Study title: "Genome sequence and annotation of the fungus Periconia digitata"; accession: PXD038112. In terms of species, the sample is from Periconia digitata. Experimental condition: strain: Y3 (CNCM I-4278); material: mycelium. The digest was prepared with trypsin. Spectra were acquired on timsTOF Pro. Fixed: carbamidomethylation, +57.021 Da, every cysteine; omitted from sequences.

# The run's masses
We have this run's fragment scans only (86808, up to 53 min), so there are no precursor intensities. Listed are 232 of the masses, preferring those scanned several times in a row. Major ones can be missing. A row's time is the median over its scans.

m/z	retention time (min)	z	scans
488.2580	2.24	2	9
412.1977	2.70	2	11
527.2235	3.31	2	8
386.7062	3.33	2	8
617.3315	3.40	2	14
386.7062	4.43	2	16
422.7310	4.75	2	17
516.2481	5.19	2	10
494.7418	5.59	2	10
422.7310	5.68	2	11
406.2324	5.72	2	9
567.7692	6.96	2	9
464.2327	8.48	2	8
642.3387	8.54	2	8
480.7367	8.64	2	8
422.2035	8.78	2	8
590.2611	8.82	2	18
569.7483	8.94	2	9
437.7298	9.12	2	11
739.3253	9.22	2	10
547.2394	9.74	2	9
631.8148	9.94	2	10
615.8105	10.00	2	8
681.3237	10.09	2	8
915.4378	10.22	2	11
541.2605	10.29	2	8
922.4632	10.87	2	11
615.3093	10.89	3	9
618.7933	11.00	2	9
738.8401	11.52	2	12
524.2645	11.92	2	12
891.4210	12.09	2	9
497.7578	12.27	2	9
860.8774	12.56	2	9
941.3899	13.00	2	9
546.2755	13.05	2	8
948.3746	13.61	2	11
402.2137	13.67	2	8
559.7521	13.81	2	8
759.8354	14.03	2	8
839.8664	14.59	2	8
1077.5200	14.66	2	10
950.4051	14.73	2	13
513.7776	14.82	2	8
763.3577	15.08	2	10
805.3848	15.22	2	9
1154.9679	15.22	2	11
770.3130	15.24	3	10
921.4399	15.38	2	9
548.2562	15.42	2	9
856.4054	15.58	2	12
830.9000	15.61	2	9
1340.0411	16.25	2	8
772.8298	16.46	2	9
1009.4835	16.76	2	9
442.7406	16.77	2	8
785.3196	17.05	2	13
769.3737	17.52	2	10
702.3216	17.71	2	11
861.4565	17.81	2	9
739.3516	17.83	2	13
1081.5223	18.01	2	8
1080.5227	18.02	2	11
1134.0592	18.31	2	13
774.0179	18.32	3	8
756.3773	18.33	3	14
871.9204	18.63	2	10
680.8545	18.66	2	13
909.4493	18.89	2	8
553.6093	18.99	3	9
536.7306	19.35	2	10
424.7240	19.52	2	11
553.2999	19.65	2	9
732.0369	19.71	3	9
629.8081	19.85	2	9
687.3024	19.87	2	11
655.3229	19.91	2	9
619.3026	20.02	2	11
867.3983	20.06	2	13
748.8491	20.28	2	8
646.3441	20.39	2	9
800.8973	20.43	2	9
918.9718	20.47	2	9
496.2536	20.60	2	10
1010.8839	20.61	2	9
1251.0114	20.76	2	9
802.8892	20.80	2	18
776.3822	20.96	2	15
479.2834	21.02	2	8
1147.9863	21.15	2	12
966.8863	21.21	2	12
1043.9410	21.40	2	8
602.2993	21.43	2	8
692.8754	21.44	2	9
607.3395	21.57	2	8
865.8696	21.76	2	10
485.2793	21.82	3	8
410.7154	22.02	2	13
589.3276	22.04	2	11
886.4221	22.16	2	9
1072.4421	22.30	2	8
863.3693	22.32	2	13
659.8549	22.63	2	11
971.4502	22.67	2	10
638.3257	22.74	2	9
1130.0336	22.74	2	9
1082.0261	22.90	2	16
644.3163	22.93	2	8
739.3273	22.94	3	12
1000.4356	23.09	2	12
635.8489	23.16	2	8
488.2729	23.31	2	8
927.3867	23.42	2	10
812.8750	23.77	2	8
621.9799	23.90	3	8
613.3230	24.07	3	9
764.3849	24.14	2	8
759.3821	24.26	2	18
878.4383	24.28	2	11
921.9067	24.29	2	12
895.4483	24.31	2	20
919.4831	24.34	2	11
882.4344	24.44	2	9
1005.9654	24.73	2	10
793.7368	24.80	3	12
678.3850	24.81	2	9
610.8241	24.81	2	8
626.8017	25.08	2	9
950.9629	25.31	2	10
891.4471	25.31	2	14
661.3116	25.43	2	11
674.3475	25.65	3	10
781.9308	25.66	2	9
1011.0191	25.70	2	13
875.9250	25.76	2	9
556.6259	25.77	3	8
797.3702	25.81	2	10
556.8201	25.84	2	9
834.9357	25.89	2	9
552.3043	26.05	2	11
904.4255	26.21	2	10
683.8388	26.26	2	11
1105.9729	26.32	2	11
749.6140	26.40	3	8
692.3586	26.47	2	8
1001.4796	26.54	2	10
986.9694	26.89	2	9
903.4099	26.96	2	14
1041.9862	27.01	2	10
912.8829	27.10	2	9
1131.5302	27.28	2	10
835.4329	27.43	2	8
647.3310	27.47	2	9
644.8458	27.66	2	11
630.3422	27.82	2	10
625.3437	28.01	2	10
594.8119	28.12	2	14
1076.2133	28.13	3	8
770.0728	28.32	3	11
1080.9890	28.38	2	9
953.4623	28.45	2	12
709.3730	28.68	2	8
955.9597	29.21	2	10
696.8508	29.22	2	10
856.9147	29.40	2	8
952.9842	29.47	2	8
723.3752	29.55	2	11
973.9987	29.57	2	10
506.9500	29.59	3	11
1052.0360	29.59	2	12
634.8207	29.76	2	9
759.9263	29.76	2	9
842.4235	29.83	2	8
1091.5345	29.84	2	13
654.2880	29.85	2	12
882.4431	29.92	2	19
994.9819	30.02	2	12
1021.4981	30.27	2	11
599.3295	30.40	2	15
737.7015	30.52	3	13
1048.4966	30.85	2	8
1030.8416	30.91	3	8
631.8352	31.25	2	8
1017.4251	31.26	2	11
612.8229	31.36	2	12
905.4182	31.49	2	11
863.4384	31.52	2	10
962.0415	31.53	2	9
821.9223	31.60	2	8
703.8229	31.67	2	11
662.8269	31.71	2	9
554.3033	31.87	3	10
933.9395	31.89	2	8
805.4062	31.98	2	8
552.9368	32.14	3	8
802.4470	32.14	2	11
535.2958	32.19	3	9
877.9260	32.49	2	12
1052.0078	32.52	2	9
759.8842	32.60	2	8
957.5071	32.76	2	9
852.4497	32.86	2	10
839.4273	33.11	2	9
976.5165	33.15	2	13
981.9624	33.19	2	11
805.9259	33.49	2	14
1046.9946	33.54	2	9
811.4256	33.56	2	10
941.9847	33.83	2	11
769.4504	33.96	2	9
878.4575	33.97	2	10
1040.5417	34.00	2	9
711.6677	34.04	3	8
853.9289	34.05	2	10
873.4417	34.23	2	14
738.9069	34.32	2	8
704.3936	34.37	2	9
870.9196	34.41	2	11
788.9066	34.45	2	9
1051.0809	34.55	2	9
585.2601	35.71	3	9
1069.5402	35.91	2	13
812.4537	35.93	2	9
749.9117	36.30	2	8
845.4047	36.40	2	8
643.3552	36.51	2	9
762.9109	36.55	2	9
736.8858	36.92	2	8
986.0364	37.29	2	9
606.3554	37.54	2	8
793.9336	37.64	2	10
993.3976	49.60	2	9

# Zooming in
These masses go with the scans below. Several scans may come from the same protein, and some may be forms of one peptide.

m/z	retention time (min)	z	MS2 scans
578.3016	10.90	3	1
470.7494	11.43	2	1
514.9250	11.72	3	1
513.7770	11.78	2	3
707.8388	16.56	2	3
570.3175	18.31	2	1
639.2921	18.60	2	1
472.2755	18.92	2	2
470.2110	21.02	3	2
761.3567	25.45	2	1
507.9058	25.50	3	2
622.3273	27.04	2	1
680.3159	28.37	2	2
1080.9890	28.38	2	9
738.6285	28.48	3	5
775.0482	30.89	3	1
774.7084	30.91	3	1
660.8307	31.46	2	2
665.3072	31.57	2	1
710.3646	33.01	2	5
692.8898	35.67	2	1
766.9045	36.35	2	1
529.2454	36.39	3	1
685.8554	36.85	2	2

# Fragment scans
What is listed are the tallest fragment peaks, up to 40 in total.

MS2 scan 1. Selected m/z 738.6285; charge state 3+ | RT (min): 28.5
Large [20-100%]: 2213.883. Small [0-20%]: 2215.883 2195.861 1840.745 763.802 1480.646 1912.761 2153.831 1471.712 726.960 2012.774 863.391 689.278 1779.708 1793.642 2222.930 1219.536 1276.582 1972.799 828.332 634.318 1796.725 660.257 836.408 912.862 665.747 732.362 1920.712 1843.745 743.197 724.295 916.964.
Peak identities:
mz,ion
634.318,y5+
836.408,y7+
1219.536,y11+
1276.582,y12+
1840.745,y16+
1920.712,b19+
2213.883,parent+
Best match: GGSTAWEPVGPGDNTTPDQFK, carrying an iron(III) ion in place of three protons (+52.911 Da) at an undetermined site, probability 0.40; else another sequence or form, probability 0.60
Protein: NADH:ubiquinone oxidoreductase 30kDa subunit domain-containing protein (PDIGIT_LOCUS3406, A0A9W4XRR6), if the peptide is right

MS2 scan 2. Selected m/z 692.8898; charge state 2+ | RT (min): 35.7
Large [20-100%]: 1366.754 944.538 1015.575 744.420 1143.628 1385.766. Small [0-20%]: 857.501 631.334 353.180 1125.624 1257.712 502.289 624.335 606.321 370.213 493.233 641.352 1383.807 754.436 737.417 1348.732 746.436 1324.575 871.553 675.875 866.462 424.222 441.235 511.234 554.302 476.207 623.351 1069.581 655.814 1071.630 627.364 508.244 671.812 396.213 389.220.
Peak identities:
mz,ion
389.220,y3+
502.289,y4+
631.334,y5+
744.420,y6+
857.501,y7+
944.538,y8+
1015.575,y9+
1143.628,y10+
370.213,b3+
441.235,b4+
641.352,b6+
754.436,b7+
1125.624,y10-H2O+
353.180,b3-NH3+
424.222,b4-NH3+
623.351,b6-H2O+
624.335,b6-NH3+
737.417,b7-NH3+
866.462,b8-NH3+
Best match: QLQASLLEIVDR, probability 0.99
Protein: BZIP transcription factor (PDIGIT_LOCUS12864, A0A9W4URL1)

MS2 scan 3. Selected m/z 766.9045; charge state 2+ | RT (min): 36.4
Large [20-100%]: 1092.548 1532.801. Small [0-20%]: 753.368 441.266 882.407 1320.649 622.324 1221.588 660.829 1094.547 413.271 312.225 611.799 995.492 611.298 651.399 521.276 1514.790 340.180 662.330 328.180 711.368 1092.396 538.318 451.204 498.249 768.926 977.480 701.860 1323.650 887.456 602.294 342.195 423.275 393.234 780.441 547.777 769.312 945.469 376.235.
Peak identities:
mz,ion
521.276,y4+
622.324,y5+
753.368,y6+
882.407,y7+
995.492,y8+
498.249,y8++
1092.548,y9+
1221.588,y10+
611.298,y10++
1320.649,y11+
660.829,y11++
312.225,b3+
441.266,b4+
538.318,b5+
651.399,b6+
780.441,b7+
977.480,y8-H2O+
602.294,y10-H2O++
701.860,y12-NH3++
413.271,a4+
1532.801,parent+
Best match: IVVEPLEMTQAFR, probability 0.99
Protein: NADH:ubiquinone oxidoreductase 30kDa subunit domain-containing protein (PDIGIT_LOCUS3406, A0A9W4XRR6)

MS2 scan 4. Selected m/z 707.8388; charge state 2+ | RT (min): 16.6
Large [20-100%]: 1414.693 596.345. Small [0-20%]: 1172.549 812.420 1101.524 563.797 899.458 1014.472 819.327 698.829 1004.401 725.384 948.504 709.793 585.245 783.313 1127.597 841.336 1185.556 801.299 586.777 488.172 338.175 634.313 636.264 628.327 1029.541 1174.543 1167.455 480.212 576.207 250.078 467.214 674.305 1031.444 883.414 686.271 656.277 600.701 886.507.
Peak identities:
mz,ion
596.345,y5+
725.384,y6+
812.420,y7+
899.458,y8+
1014.472,y9+
1101.524,y10+
1172.549,y11+
586.777,y11++
819.327,b8+
634.313,y12-H2O++
585.245,b6-H2O+
698.829,parent-H2O++
Best match: EIASDSSEPPNLR, probability 0.99
Protein: NADH:ubiquinone oxidoreductase 30kDa subunit domain-containing protein (PDIGIT_LOCUS3406, A0A9W4XRR6)

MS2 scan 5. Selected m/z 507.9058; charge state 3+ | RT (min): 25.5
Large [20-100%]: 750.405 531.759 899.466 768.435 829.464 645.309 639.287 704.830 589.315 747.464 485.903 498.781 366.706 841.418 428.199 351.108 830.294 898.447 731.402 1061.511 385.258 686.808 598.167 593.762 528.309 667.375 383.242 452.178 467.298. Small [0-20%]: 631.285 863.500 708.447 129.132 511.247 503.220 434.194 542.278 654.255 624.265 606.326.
Peak identities:
mz,ion
385.258,y3+
841.418,y7+
898.447,y8+
1061.511,y9+
639.287,y11++
704.830,y12++
624.265,b5+
Best match: IMTDYGFDGHPLR, probability 0.99
Protein: NADH:ubiquinone oxidoreductase 30kDa subunit domain-containing protein (PDIGIT_LOCUS3406, A0A9W4XRR6)

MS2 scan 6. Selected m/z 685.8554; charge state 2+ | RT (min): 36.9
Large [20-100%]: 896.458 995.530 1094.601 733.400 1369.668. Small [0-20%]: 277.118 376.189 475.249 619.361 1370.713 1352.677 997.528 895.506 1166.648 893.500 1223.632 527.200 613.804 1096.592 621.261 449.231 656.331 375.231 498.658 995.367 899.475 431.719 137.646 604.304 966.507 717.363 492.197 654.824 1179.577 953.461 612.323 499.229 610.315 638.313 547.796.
Peak identities:
mz,ion
375.231,y3+
619.361,y5+
733.400,y6+
896.458,y7+
995.530,y8+
1094.601,y9+
547.796,y9++
1223.632,y10+
612.323,y10++
277.118,b2+
376.189,b3+
475.249,b4+
638.313,b5+
1179.577,b10-NH3+
1370.713,parent+
Best match: FEVVYNMLSIR, probability 0.99
Protein: NADH:ubiquinone oxidoreductase 30kDa subunit domain-containing protein (PDIGIT_LOCUS3406, A0A9W4XRR6)

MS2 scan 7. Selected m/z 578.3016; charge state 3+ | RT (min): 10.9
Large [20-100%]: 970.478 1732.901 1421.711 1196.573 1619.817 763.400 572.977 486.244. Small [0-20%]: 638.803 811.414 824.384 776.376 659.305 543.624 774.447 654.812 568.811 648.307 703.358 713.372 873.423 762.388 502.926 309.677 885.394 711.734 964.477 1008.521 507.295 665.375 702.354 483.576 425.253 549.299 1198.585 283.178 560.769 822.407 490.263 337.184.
Peak identities:
mz,ion
776.376,y6+
873.423,y7+
970.478,y8+
1196.573,y10+
1421.711,y12+
1619.817,y14+
702.354,y12-H2O++
1732.901,parent+
549.299,int. PKPEP
Best match: LPTPKPEPPKEDEQK, probability 0.85; else another sequence or form, probability 0.15
Protein: NADH:ubiquinone oxidoreductase 30kDa subunit domain-containing protein (PDIGIT_LOCUS3406, A0A9W4XRR6)

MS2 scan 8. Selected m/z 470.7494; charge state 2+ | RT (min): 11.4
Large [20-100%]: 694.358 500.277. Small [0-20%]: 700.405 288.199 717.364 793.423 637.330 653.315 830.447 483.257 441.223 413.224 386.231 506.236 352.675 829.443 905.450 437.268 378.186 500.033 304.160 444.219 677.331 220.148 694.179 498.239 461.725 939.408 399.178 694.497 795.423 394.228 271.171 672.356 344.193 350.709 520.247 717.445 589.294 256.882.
Peak identities:
mz,ion
288.199,y2+
500.277,y4+
637.330,y5+
694.358,y6+
793.423,y7+
304.160,b3+
441.223,b4+
653.315,b6+
271.171,y2-NH3+
483.257,y4-NH3+
677.331,y6-NH3+
413.224,a4+
Best match: FVGHPDLR, probability 0.99
Protein: NADH:ubiquinone oxidoreductase 30kDa subunit domain-containing protein (PDIGIT_LOCUS3406, A0A9W4XRR6)

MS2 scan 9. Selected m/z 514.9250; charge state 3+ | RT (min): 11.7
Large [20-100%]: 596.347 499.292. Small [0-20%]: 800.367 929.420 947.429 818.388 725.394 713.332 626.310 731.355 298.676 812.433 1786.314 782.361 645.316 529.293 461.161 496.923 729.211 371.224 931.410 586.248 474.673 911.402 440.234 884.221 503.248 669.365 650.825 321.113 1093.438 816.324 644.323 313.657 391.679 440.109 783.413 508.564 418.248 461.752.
Compared with scan 4, the neutral mass is about 128.09 Da heavier. The peaks in common include that scan's y5+, y6+ and y7+. Shifted by that mass: scan 4's b8+ to 947.429 (b9+ here).
Peak identities:
mz,ion
499.292,y4+
596.347,y5+
298.676,y5++
725.394,y6+
812.433,y7+
371.224,b3+
529.293,b5+
644.323,b6+
731.355,b7+
818.388,b8+
947.429,b9+
626.310,b6-H2O+
313.657,b6-H2O++
800.367,b8-H2O+
929.420,b9-H2O+
Best match: KEIASDSSEPPNLR, probability 0.99
Protein: NADH:ubiquinone oxidoreductase 30kDa subunit domain-containing protein (PDIGIT_LOCUS3406, A0A9W4XRR6)

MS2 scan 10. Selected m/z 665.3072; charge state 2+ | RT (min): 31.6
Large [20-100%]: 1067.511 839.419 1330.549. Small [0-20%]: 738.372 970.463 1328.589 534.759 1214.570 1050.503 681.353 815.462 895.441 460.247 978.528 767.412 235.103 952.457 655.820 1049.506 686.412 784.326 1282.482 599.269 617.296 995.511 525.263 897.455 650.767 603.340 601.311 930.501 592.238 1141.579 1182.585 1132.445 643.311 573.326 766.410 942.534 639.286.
Peak identities:
mz,ion
681.353,y5+
738.372,y6+
839.419,y7+
970.463,y8+
1067.511,y9+
1214.570,y10+
592.238,b5+
952.457,y8-H2O+
1049.506,y9-H2O+
235.103,a2+
Best match: DFPMTGYTEIR, probability 0.99
Protein: NADH:ubiquinone oxidoreductase 30kDa subunit domain-containing protein (PDIGIT_LOCUS3406, A0A9W4XRR6)

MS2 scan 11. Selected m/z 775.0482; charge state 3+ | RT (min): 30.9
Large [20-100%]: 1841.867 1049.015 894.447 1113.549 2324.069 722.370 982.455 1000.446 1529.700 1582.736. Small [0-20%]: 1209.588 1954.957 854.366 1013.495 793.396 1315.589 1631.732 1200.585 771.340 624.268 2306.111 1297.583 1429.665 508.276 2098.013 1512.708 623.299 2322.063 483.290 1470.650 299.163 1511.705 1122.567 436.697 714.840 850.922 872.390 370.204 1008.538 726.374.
Peak identities:
mz,ion
508.276,y4+
623.299,y5+
722.370,y6+
793.396,y7+
894.447,y8+
1122.567,y10+
1209.588,y11+
624.268,b6+
771.340,b7+
872.390,b8+
436.697,b8++
1000.446,b9+
1113.549,b10+
1315.589,b12+
714.840,b13++
1529.700,b14+
854.366,b8-H2O+
1297.583,b12-H2O+
1511.705,b14-H2O+
1512.708,b14-NH3+
1582.736,b15-H2O+
Best match: NHTAAEFTQISDITAVDYPTK with an M+1 precursor, probability 0.99
Protein: NADH:ubiquinone oxidoreductase 30kDa subunit domain-containing protein (PDIGIT_LOCUS3406, A0A9W4XRR6)

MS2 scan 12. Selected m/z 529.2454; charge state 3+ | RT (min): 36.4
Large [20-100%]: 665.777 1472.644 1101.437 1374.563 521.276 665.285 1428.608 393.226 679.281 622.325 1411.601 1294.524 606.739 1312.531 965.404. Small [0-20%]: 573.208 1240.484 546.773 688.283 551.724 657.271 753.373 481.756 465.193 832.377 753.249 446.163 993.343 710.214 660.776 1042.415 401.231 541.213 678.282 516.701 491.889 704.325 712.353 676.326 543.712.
Against scan 3, this peptide measures about 52.92 Da heavier. Shared peaks include that scan's y4+, y5+ and y6+. Shifted by that mass: that scan's b6+ to 704.325.
Peak identities:
mz,ion
393.226,y3+
521.276,y4+
622.325,y5+
753.373,y6+
546.773,y9++
1472.644,y12+
704.325,b6+
1411.601,b12+
678.282,y11-H2O++
676.326,a6+
Best match: IVVEPLEMTQAFR, carrying an iron(III) ion in place of three protons (+52.911 Da) at an undetermined site, probability 0.90
Protein: NADH:ubiquinone oxidoreductase 30kDa subunit domain-containing protein (PDIGIT_LOCUS3406, A0A9W4XRR6)

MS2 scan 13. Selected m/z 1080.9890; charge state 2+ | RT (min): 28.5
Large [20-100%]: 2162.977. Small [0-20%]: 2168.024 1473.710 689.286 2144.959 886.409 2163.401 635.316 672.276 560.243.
Peak identities:
mz,ion
560.243,b6+
689.286,b7+
Best match: GGSTAWEPVGPGDNTTPDQFK, probability 0.60; else another sequence or form, probability 0.40
Protein: NADH:ubiquinone oxidoreductase 30kDa subunit domain-containing protein (PDIGIT_LOCUS3406, A0A9W4XRR6), if the peptide is right

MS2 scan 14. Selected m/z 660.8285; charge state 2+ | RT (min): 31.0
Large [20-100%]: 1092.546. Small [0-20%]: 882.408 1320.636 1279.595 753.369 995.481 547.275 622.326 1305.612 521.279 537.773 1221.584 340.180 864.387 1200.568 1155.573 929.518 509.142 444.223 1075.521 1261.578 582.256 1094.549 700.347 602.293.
Compared with scan 3, the neutral mass is about 212.15 Da lighter. The peaks in common include that scan's y4+, y5+, y6+, y7+, y8+, y9+ and y10+.
Peak identities:
mz,ion
521.279,y4+
622.326,y5+
753.369,y6+
882.408,y7+
995.481,y8+
1092.546,y9+
1221.584,y10+
1075.521,y9-NH3+
537.773,y9-H2O++
602.293,y10-H2O++
Best match: VEPLEMTQAFR, probability 0.99
Protein: NADH:ubiquinone oxidoreductase 30kDa subunit domain-containing protein (PDIGIT_LOCUS3406, A0A9W4XRR6)

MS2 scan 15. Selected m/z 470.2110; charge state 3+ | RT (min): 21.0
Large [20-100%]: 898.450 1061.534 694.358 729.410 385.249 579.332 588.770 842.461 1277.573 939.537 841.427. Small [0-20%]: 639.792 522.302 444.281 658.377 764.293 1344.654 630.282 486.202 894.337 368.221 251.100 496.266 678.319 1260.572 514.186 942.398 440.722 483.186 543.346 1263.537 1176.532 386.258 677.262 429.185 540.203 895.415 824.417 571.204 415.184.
Compared with scan 5, the neutral mass is about 113.08 Da lighter. Shared peaks include that scan's y3+, y7+ and y8+.
Peak identities:
mz,ion
385.249,y3+
579.332,y5+
694.358,y6+
841.427,y7+
898.450,y8+
1176.532,y10+
588.770,y10++
1277.573,y11+
368.221,y3-NH3+
440.722,y8-H2O++
1260.572,y11-NH3+
630.282,y11-H2O++
483.186,int. DYGF
Best match: MTDYGFDGHPLR, probability 0.99
Protein: NADH:ubiquinone oxidoreductase 30kDa subunit domain-containing protein (PDIGIT_LOCUS3406, A0A9W4XRR6)

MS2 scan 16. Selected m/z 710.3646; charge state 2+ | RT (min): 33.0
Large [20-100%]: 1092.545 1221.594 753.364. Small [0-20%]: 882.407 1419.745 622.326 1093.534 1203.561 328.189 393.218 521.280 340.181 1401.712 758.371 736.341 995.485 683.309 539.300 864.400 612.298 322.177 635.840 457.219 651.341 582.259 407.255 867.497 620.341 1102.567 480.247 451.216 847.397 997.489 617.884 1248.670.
Relative to scan 14, this peptide measures about 99.07 Da heavier. Recurring here: that scan's y4+, y5+, y6+, y7+, y8+, y9+ and y10+.
Peak identities:
mz,ion
393.218,y3+
521.280,y4+
622.326,y5+
753.364,y6+
882.407,y7+
995.485,y8+
1092.545,y9+
1221.594,y10+
328.189,b3+
736.341,y6-NH3+
864.400,y7-H2O+
1203.561,y10-H2O+
Best match: VVEPLEMTQAFR, probability 0.99
Protein: NADH:ubiquinone oxidoreductase 30kDa subunit domain-containing protein (PDIGIT_LOCUS3406, A0A9W4XRR6)

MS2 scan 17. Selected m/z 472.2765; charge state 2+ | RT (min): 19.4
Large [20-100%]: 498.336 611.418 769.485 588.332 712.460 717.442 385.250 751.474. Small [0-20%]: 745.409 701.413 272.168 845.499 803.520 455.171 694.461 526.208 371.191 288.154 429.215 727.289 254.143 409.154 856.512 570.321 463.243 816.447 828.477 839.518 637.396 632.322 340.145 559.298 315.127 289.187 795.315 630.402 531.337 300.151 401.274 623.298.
Peak identities:
mz,ion
272.168,y2+
385.250,y3+
498.336,y4+
611.418,y5+
712.460,y6+
769.485,y7+
856.512,y8+
559.298,b6+
694.461,y6-H2O+
751.474,y7-H2O+
315.127,b4-H2O+
Best match: SSGTIIIPR, probability 0.99
Protein: BZIP transcription factor (PDIGIT_LOCUS12864, A0A9W4URL1)

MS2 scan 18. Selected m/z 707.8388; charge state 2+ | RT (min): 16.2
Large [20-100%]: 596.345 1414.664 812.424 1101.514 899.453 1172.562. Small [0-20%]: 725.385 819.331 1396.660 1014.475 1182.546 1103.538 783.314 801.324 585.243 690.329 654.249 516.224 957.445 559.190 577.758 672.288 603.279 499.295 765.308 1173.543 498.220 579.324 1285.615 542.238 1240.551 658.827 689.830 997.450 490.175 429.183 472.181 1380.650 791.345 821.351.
Same precursor as scan 4 and at about the same time. The peaks in common include scan 4's b8+, y5+, y6+, y7+, y8+, y9+, y10+ and y11+.
Peak identities:
mz,ion
499.295,y4+
596.345,y5+
725.385,y6+
812.424,y7+
899.453,y8+
1014.475,y9+
1101.514,y10+
1172.562,y11+
1285.615,y12+
516.224,b5+
819.331,b8+
1240.551,b12+
579.324,y5-NH3+
997.450,y9-NH3+
498.220,b5-H2O+
585.243,b6-H2O+
672.288,b7-H2O+
801.324,b8-H2O+
1414.664,parent+
Best match: EIASDSSEPPNLR, probability 0.99
Protein: NADH:ubiquinone oxidoreductase 30kDa subunit domain-containing protein (PDIGIT_LOCUS3406, A0A9W4XRR6)

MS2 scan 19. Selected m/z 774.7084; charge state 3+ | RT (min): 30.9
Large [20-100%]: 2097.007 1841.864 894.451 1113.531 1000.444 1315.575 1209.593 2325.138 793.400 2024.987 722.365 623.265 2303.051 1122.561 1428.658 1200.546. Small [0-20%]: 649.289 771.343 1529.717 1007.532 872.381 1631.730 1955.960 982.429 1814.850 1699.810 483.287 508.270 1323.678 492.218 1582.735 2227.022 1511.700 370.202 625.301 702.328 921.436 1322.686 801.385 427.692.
Peak identities:
mz,ion
508.270,y4+
722.365,y6+
793.400,y7+
894.451,y8+
1007.532,y9+
1122.561,y10+
1209.593,y11+
1322.686,y12+
771.343,b7+
872.381,b8+
1000.444,b9+
1113.531,b10+
1200.546,b11+
1315.575,b12+
1428.658,b13+
1529.717,b14+
1699.810,b16+
1814.850,b17+
427.692,b8-H2O++
982.429,b9-H2O+
492.218,b9-NH3++
649.289,b12-H2O++
1511.700,b14-H2O+
1582.735,b15-H2O+
1323.678,y12+ isotope
Best match: NHTAAEFTQISDITAVDYPTK, probability 0.99
Protein: NADH:ubiquinone oxidoreductase 30kDa subunit domain-containing protein (PDIGIT_LOCUS3406, A0A9W4XRR6)

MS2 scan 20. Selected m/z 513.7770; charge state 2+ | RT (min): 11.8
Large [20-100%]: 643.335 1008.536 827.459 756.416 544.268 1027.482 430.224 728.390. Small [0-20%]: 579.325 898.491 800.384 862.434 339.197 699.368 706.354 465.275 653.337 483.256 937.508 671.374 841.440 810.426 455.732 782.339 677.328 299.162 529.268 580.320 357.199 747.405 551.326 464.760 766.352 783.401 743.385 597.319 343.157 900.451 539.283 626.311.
Peak identities:
mz,ion
430.224,y4+
544.268,y5+
643.335,y6+
756.416,y7+
827.459,y8+
898.491,y9+
626.311,y6-NH3+
810.426,y8-NH3+
465.275,b5-H2O+
579.325,b6-H2O+
747.405,b8-H2O+
862.434,b9-H2O+
Best match: QAAIVNPADK, probability 0.99
Protein: NADH:ubiquinone oxidoreductase 30kDa subunit domain-containing protein (PDIGIT_LOCUS3406, A0A9W4XRR6)

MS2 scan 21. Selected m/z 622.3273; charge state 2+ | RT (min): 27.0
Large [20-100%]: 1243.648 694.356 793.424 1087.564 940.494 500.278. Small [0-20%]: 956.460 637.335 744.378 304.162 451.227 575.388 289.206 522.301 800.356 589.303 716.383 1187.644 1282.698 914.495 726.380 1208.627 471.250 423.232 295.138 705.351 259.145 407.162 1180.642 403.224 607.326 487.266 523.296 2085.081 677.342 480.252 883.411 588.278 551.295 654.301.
Against scan 8, the neutral mass is about 303.16 Da heavier. The peaks in common include scan 8's y4+, y5+, y6+ and y7+. Moved by the same mass: that scan's b3+ to 607.326 (b6+ here), b4+ to 744.378 (b7+ here), b6+ to 956.460 (b9+ here).
Peak identities:
mz,ion
403.224,y3+
500.278,y4+
637.335,y5+
694.356,y6+
793.424,y7+
940.494,y8+
1087.564,y9+
304.162,b3+
451.227,b4+
607.326,b6+
744.378,b7+
956.460,b9+
677.342,y6-NH3+
589.303,b6-H2O+
726.380,b7-H2O+
423.232,a4+
716.383,a7+
1243.648,parent+
407.162,int. GHPD
Best match: GVFFVGHPDLR, probability 0.99
Protein: NADH:ubiquinone oxidoreductase 30kDa subunit domain-containing protein (PDIGIT_LOCUS3406, A0A9W4XRR6)

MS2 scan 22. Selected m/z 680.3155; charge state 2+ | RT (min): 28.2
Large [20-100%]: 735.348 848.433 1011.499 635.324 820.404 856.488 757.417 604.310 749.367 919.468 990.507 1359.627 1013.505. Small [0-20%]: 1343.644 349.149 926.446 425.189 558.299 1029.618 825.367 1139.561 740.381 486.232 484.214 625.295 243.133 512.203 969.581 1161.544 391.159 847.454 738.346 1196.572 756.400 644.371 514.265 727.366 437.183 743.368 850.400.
Peak identities:
mz,ion
604.310,y5+
735.348,y6+
848.433,y7+
1011.499,y8+
1139.561,y9+
1196.572,y10+
349.149,b3+
625.295,b5+
Best match: YGQYIMSCLPK, probability 0.99
Protein: NADH:ubiquinone oxidoreductase 30kDa subunit domain-containing protein (PDIGIT_LOCUS3406, A0A9W4XRR6)

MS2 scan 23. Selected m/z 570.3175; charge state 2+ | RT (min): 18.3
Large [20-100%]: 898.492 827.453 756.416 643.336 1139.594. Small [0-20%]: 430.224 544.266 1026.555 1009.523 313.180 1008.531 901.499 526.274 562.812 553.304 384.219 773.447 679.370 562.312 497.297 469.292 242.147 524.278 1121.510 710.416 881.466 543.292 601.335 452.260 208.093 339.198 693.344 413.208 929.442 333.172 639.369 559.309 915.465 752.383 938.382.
Compared with scan 20, the neutral mass is about 113.08 Da heavier. Shared peaks include that scan's y4+, y5+, y6+, y7+, y8+ and y9+.
Peak identities:
mz,ion
333.172,y3+
430.224,y4+
544.266,y5+
643.336,y6+
756.416,y7+
827.453,y8+
898.492,y9+
1026.555,y10+
242.147,b2+
313.180,b3+
384.219,b4+
497.297,b5+
710.416,b7+
881.466,y9-NH3+
1008.531,y10-H2O+
1009.523,y10-NH3+
Best match: LQAAIVNPADK, probability 0.99
Protein: NADH:ubiquinone oxidoreductase 30kDa subunit domain-containing protein (PDIGIT_LOCUS3406, A0A9W4XRR6)

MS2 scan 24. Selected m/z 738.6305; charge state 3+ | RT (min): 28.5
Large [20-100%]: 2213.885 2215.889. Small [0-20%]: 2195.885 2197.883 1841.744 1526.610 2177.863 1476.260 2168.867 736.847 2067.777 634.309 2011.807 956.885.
Peak identities:
mz,ion
634.309,y5+
736.847,y14++
2067.777,b20+
2213.885,parent+
Best match: GGSTAWEPVGPGDNTTPDQFK with an iron(III) ion in place of three protons (+52.911 Da); the site is not settled, probability 0.40; else another sequence or form, probability 0.60
Protein: NADH:ubiquinone oxidoreductase 30kDa subunit domain-containing protein (PDIGIT_LOCUS3406, A0A9W4XRR6), if the peptide is right

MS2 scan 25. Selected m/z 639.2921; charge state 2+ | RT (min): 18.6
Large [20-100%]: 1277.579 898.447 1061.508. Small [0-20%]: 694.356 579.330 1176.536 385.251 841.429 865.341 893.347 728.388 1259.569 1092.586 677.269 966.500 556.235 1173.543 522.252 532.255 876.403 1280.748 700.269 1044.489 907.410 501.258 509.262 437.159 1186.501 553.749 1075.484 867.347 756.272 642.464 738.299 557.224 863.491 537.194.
Against scan 15, the neutral mass is about 131.04 Da lighter. Recurring here: that scan's y3+, y5+, y6+, y7+, y8+ and y10+.
Peak identities:
mz,ion
385.251,y3+
579.330,y5+
694.356,y6+
841.429,y7+
898.447,y8+
1061.508,y9+
1176.536,y10+
437.159,b4+
756.272,b7+
893.347,b8+
1044.489,y9-NH3+
522.252,y9-H2O++
865.341,a8+
1277.579,parent+
Best match: TDYGFDGHPLR, probability 0.99
Protein: NADH:ubiquinone oxidoreductase 30kDa subunit domain-containing protein (PDIGIT_LOCUS3406, A0A9W4XRR6)

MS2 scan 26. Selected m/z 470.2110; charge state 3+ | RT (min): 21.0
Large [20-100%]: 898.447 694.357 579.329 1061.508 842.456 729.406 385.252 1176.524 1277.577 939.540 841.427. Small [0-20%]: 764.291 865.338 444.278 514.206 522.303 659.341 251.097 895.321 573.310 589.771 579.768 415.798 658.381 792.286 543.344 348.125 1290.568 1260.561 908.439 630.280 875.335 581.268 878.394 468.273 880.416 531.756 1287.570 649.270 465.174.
Same precursor as scan 15 and at about the same time. Recurring here: scan 15's y3+, y5+, y6+, y7+, y8+, y10+ and y11+.
Peak identities:
mz,ion
385.252,y3+
522.303,y4+
579.329,y5+
694.357,y6+
841.427,y7+
898.447,y8+
1061.508,y9+
1176.524,y10+
1277.577,y11+
348.125,b3+
579.768,y10-H2O++
1260.561,y11-NH3+
630.280,y11-H2O++
Best match: MTDYGFDGHPLR, probability 0.99
Protein: NADH:ubiquinone oxidoreductase 30kDa subunit domain-containing protein (PDIGIT_LOCUS3406, A0A9W4XRR6)

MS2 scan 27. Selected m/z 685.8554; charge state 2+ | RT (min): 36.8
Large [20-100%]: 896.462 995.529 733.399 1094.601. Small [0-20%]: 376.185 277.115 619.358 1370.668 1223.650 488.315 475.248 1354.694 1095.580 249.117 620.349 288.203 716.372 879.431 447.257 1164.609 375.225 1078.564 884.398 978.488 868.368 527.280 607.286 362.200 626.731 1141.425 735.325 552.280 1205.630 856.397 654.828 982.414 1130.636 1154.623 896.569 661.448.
Same precursor as scan 6 and at about the same time. Shared peaks include that scan's b3+, b4+, y5+, y6+, y7+, y8+, y9+ and y10+.
Peak identities:
mz,ion
288.203,y2+
488.315,y4+
619.358,y5+
733.399,y6+
896.462,y7+
995.529,y8+
1094.601,y9+
1223.650,y10+
277.115,b2+
376.185,b3+
475.248,b4+
716.372,y6-NH3+
879.431,y7-NH3+
1205.630,y10-H2O+
735.325,b6-NH3+
978.488,b8-H2O+
447.257,a4+
Best match: FEVVYNMLSIR, probability 0.99
Protein: NADH:ubiquinone oxidoreductase 30kDa subunit domain-containing protein (PDIGIT_LOCUS3406, A0A9W4XRR6)

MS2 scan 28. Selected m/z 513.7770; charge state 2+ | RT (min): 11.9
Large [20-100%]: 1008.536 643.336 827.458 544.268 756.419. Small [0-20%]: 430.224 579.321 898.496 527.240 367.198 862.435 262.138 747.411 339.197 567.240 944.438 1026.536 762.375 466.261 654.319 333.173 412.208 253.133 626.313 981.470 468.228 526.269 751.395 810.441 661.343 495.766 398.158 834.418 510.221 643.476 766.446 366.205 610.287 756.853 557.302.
The same precursor as scan 20 and at about the same time. The peaks in common include that scan's y4+, y5+, y6+, y7+, y8+ and y9+.
Peak identities:
mz,ion
262.138,y2+
333.173,y3+
430.224,y4+
544.268,y5+
643.336,y6+
756.419,y7+
827.458,y8+
898.496,y9+
527.240,y5-NH3+
626.313,y6-NH3+
366.205,b4-H2O+
367.198,b4-NH3+
466.261,b5-NH3+
579.321,b6-H2O+
747.411,b8-H2O+
862.435,b9-H2O+
Best match: QAAIVNPADK, probability 0.99
Protein: NADH:ubiquinone oxidoreductase 30kDa subunit domain-containing protein (PDIGIT_LOCUS3406, A0A9W4XRR6)

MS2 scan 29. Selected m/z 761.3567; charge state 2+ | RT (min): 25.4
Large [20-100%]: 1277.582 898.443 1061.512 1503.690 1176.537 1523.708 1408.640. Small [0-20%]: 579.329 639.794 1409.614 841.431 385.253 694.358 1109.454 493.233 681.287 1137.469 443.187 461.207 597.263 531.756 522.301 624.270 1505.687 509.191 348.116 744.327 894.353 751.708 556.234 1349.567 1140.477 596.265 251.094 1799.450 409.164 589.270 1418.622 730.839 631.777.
Same neutral mass as scan 5, at another charge and at about the same time. Recurring here: that scan's b5+, y3+, y7+, y8+ and y9+.
Peak identities:
mz,ion
385.253,y3+
579.329,y5+
694.358,y6+
841.431,y7+
898.443,y8+
1061.512,y9+
1176.537,y10+
1277.582,y11+
1408.640,y12+
461.207,b4+
624.270,b5+
681.287,b6+
1137.469,b10+
443.187,b4-H2O+
Best match: IMTDYGFDGHPLR, probability 0.99
Protein: NADH:ubiquinone oxidoreductase 30kDa subunit domain-containing protein (PDIGIT_LOCUS3406, A0A9W4XRR6)

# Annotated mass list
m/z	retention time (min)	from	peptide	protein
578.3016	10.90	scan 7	LPTPKPEPPKEDEQK	NADH:ubiquinone oxidoreductase 30kDa subunit domain-containing protein (A0A9W4XRR6)
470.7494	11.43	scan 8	FVGHPDLR	NADH:ubiquinone oxidoreductase 30kDa subunit domain-containing protein (A0A9W4XRR6)
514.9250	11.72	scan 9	KEIASDSSEPPNLR	NADH:ubiquinone oxidoreductase 30kDa subunit domain-containing protein (A0A9W4XRR6)
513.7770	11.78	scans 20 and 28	QAAIVNPADK	NADH:ubiquinone oxidoreductase 30kDa subunit domain-containing protein (A0A9W4XRR6)
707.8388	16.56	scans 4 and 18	EIASDSSEPPNLR	NADH:ubiquinone oxidoreductase 30kDa subunit domain-containing protein (A0A9W4XRR6)
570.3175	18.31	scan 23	LQAAIVNPADK	NADH:ubiquinone oxidoreductase 30kDa subunit domain-containing protein (A0A9W4XRR6)
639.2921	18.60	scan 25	TDYGFDGHPLR	NADH:ubiquinone oxidoreductase 30kDa subunit domain-containing protein (A0A9W4XRR6)
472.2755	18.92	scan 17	SSGTIIIPR	BZIP transcription factor (A0A9W4URL1)
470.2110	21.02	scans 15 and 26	MTDYGFDGHPLR	NADH:ubiquinone oxidoreductase 30kDa subunit domain-containing protein (A0A9W4XRR6)
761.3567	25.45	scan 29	IMTDYGFDGHPLR	NADH:ubiquinone oxidoreductase 30kDa subunit domain-containing protein (A0A9W4XRR6)
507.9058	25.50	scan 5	IMTDYGFDGHPLR	NADH:ubiquinone oxidoreductase 30kDa subunit domain-containing protein (A0A9W4XRR6)
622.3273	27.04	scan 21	GVFFVGHPDLR	NADH:ubiquinone oxidoreductase 30kDa subunit domain-containing protein (A0A9W4XRR6)
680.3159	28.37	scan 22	YGQYIMSCLPK	NADH:ubiquinone oxidoreductase 30kDa subunit domain-containing protein (A0A9W4XRR6)
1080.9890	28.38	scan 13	GGSTAWEPVGPGDNTTPDQFK (uncertain)	NADH:ubiquinone oxidoreductase 30kDa subunit domain-containing protein (A0A9W4XRR6), if the peptide is right
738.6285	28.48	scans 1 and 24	GGSTAWEPVGPGDNTTPDQFK, carrying an iron(III) ion in place of three protons (+52.911 Da) at an undetermined site (only a guess)	NADH:ubiquinone oxidoreductase 30kDa subunit domain-containing protein (A0A9W4XRR6), if the peptide is right
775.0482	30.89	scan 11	NHTAAEFTQISDITAVDYPTK with an M+1 precursor	NADH:ubiquinone oxidoreductase 30kDa subunit domain-containing protein (A0A9W4XRR6)
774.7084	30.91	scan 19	NHTAAEFTQISDITAVDYPTK	NADH:ubiquinone oxidoreductase 30kDa subunit domain-containing protein (A0A9W4XRR6)
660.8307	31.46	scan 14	VEPLEMTQAFR	NADH:ubiquinone oxidoreductase 30kDa subunit domain-containing protein (A0A9W4XRR6)
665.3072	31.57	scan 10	DFPMTGYTEIR	NADH:ubiquinone oxidoreductase 30kDa subunit domain-containing protein (A0A9W4XRR6)
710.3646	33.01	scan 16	VVEPLEMTQAFR	NADH:ubiquinone oxidoreductase 30kDa subunit domain-containing protein (A0A9W4XRR6)
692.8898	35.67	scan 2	QLQASLLEIVDR	BZIP transcription factor (A0A9W4URL1)
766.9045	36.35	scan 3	IVVEPLEMTQAFR	NADH:ubiquinone oxidoreductase 30kDa subunit domain-containing protein (A0A9W4XRR6)
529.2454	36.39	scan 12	IVVEPLEMTQAFR with an iron(III) ion in place of three protons (+52.911 Da) (unlocalised)	NADH:ubiquinone oxidoreductase 30kDa subunit domain-containing protein (A0A9W4XRR6)
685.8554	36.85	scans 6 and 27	FEVVYNMLSIR	NADH:ubiquinone oxidoreductase 30kDa subunit domain-containing protein (A0A9W4XRR6)

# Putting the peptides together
- Scans 2 and 17: 2 peptides of BZIP transcription factor (PDIGIT_LOCUS12864, A0A9W4URL1). These scans cover residues 54-62 and 118-129 of its 178 residues.
- Scans 3, 4, 5, 6, 7, 8, 9, 10, 11, 12, 14, 15, 16, 18, 19, 20, 21, 22, 23, 25, 26, 27, 28 and 29: 17 peptides of NADH:ubiquinone oxidoreductase 30kDa subunit domain-containing protein (PDIGIT_LOCUS3406, A0A9W4XRR6). These scans cover residues 36-49, 59-69, 80-90, 120-140, 144-154, 193-203, 205-217, 219-229, 237-249 and 274-288 of its 289 residues. Scans 1, 13 and 24 may belong here too.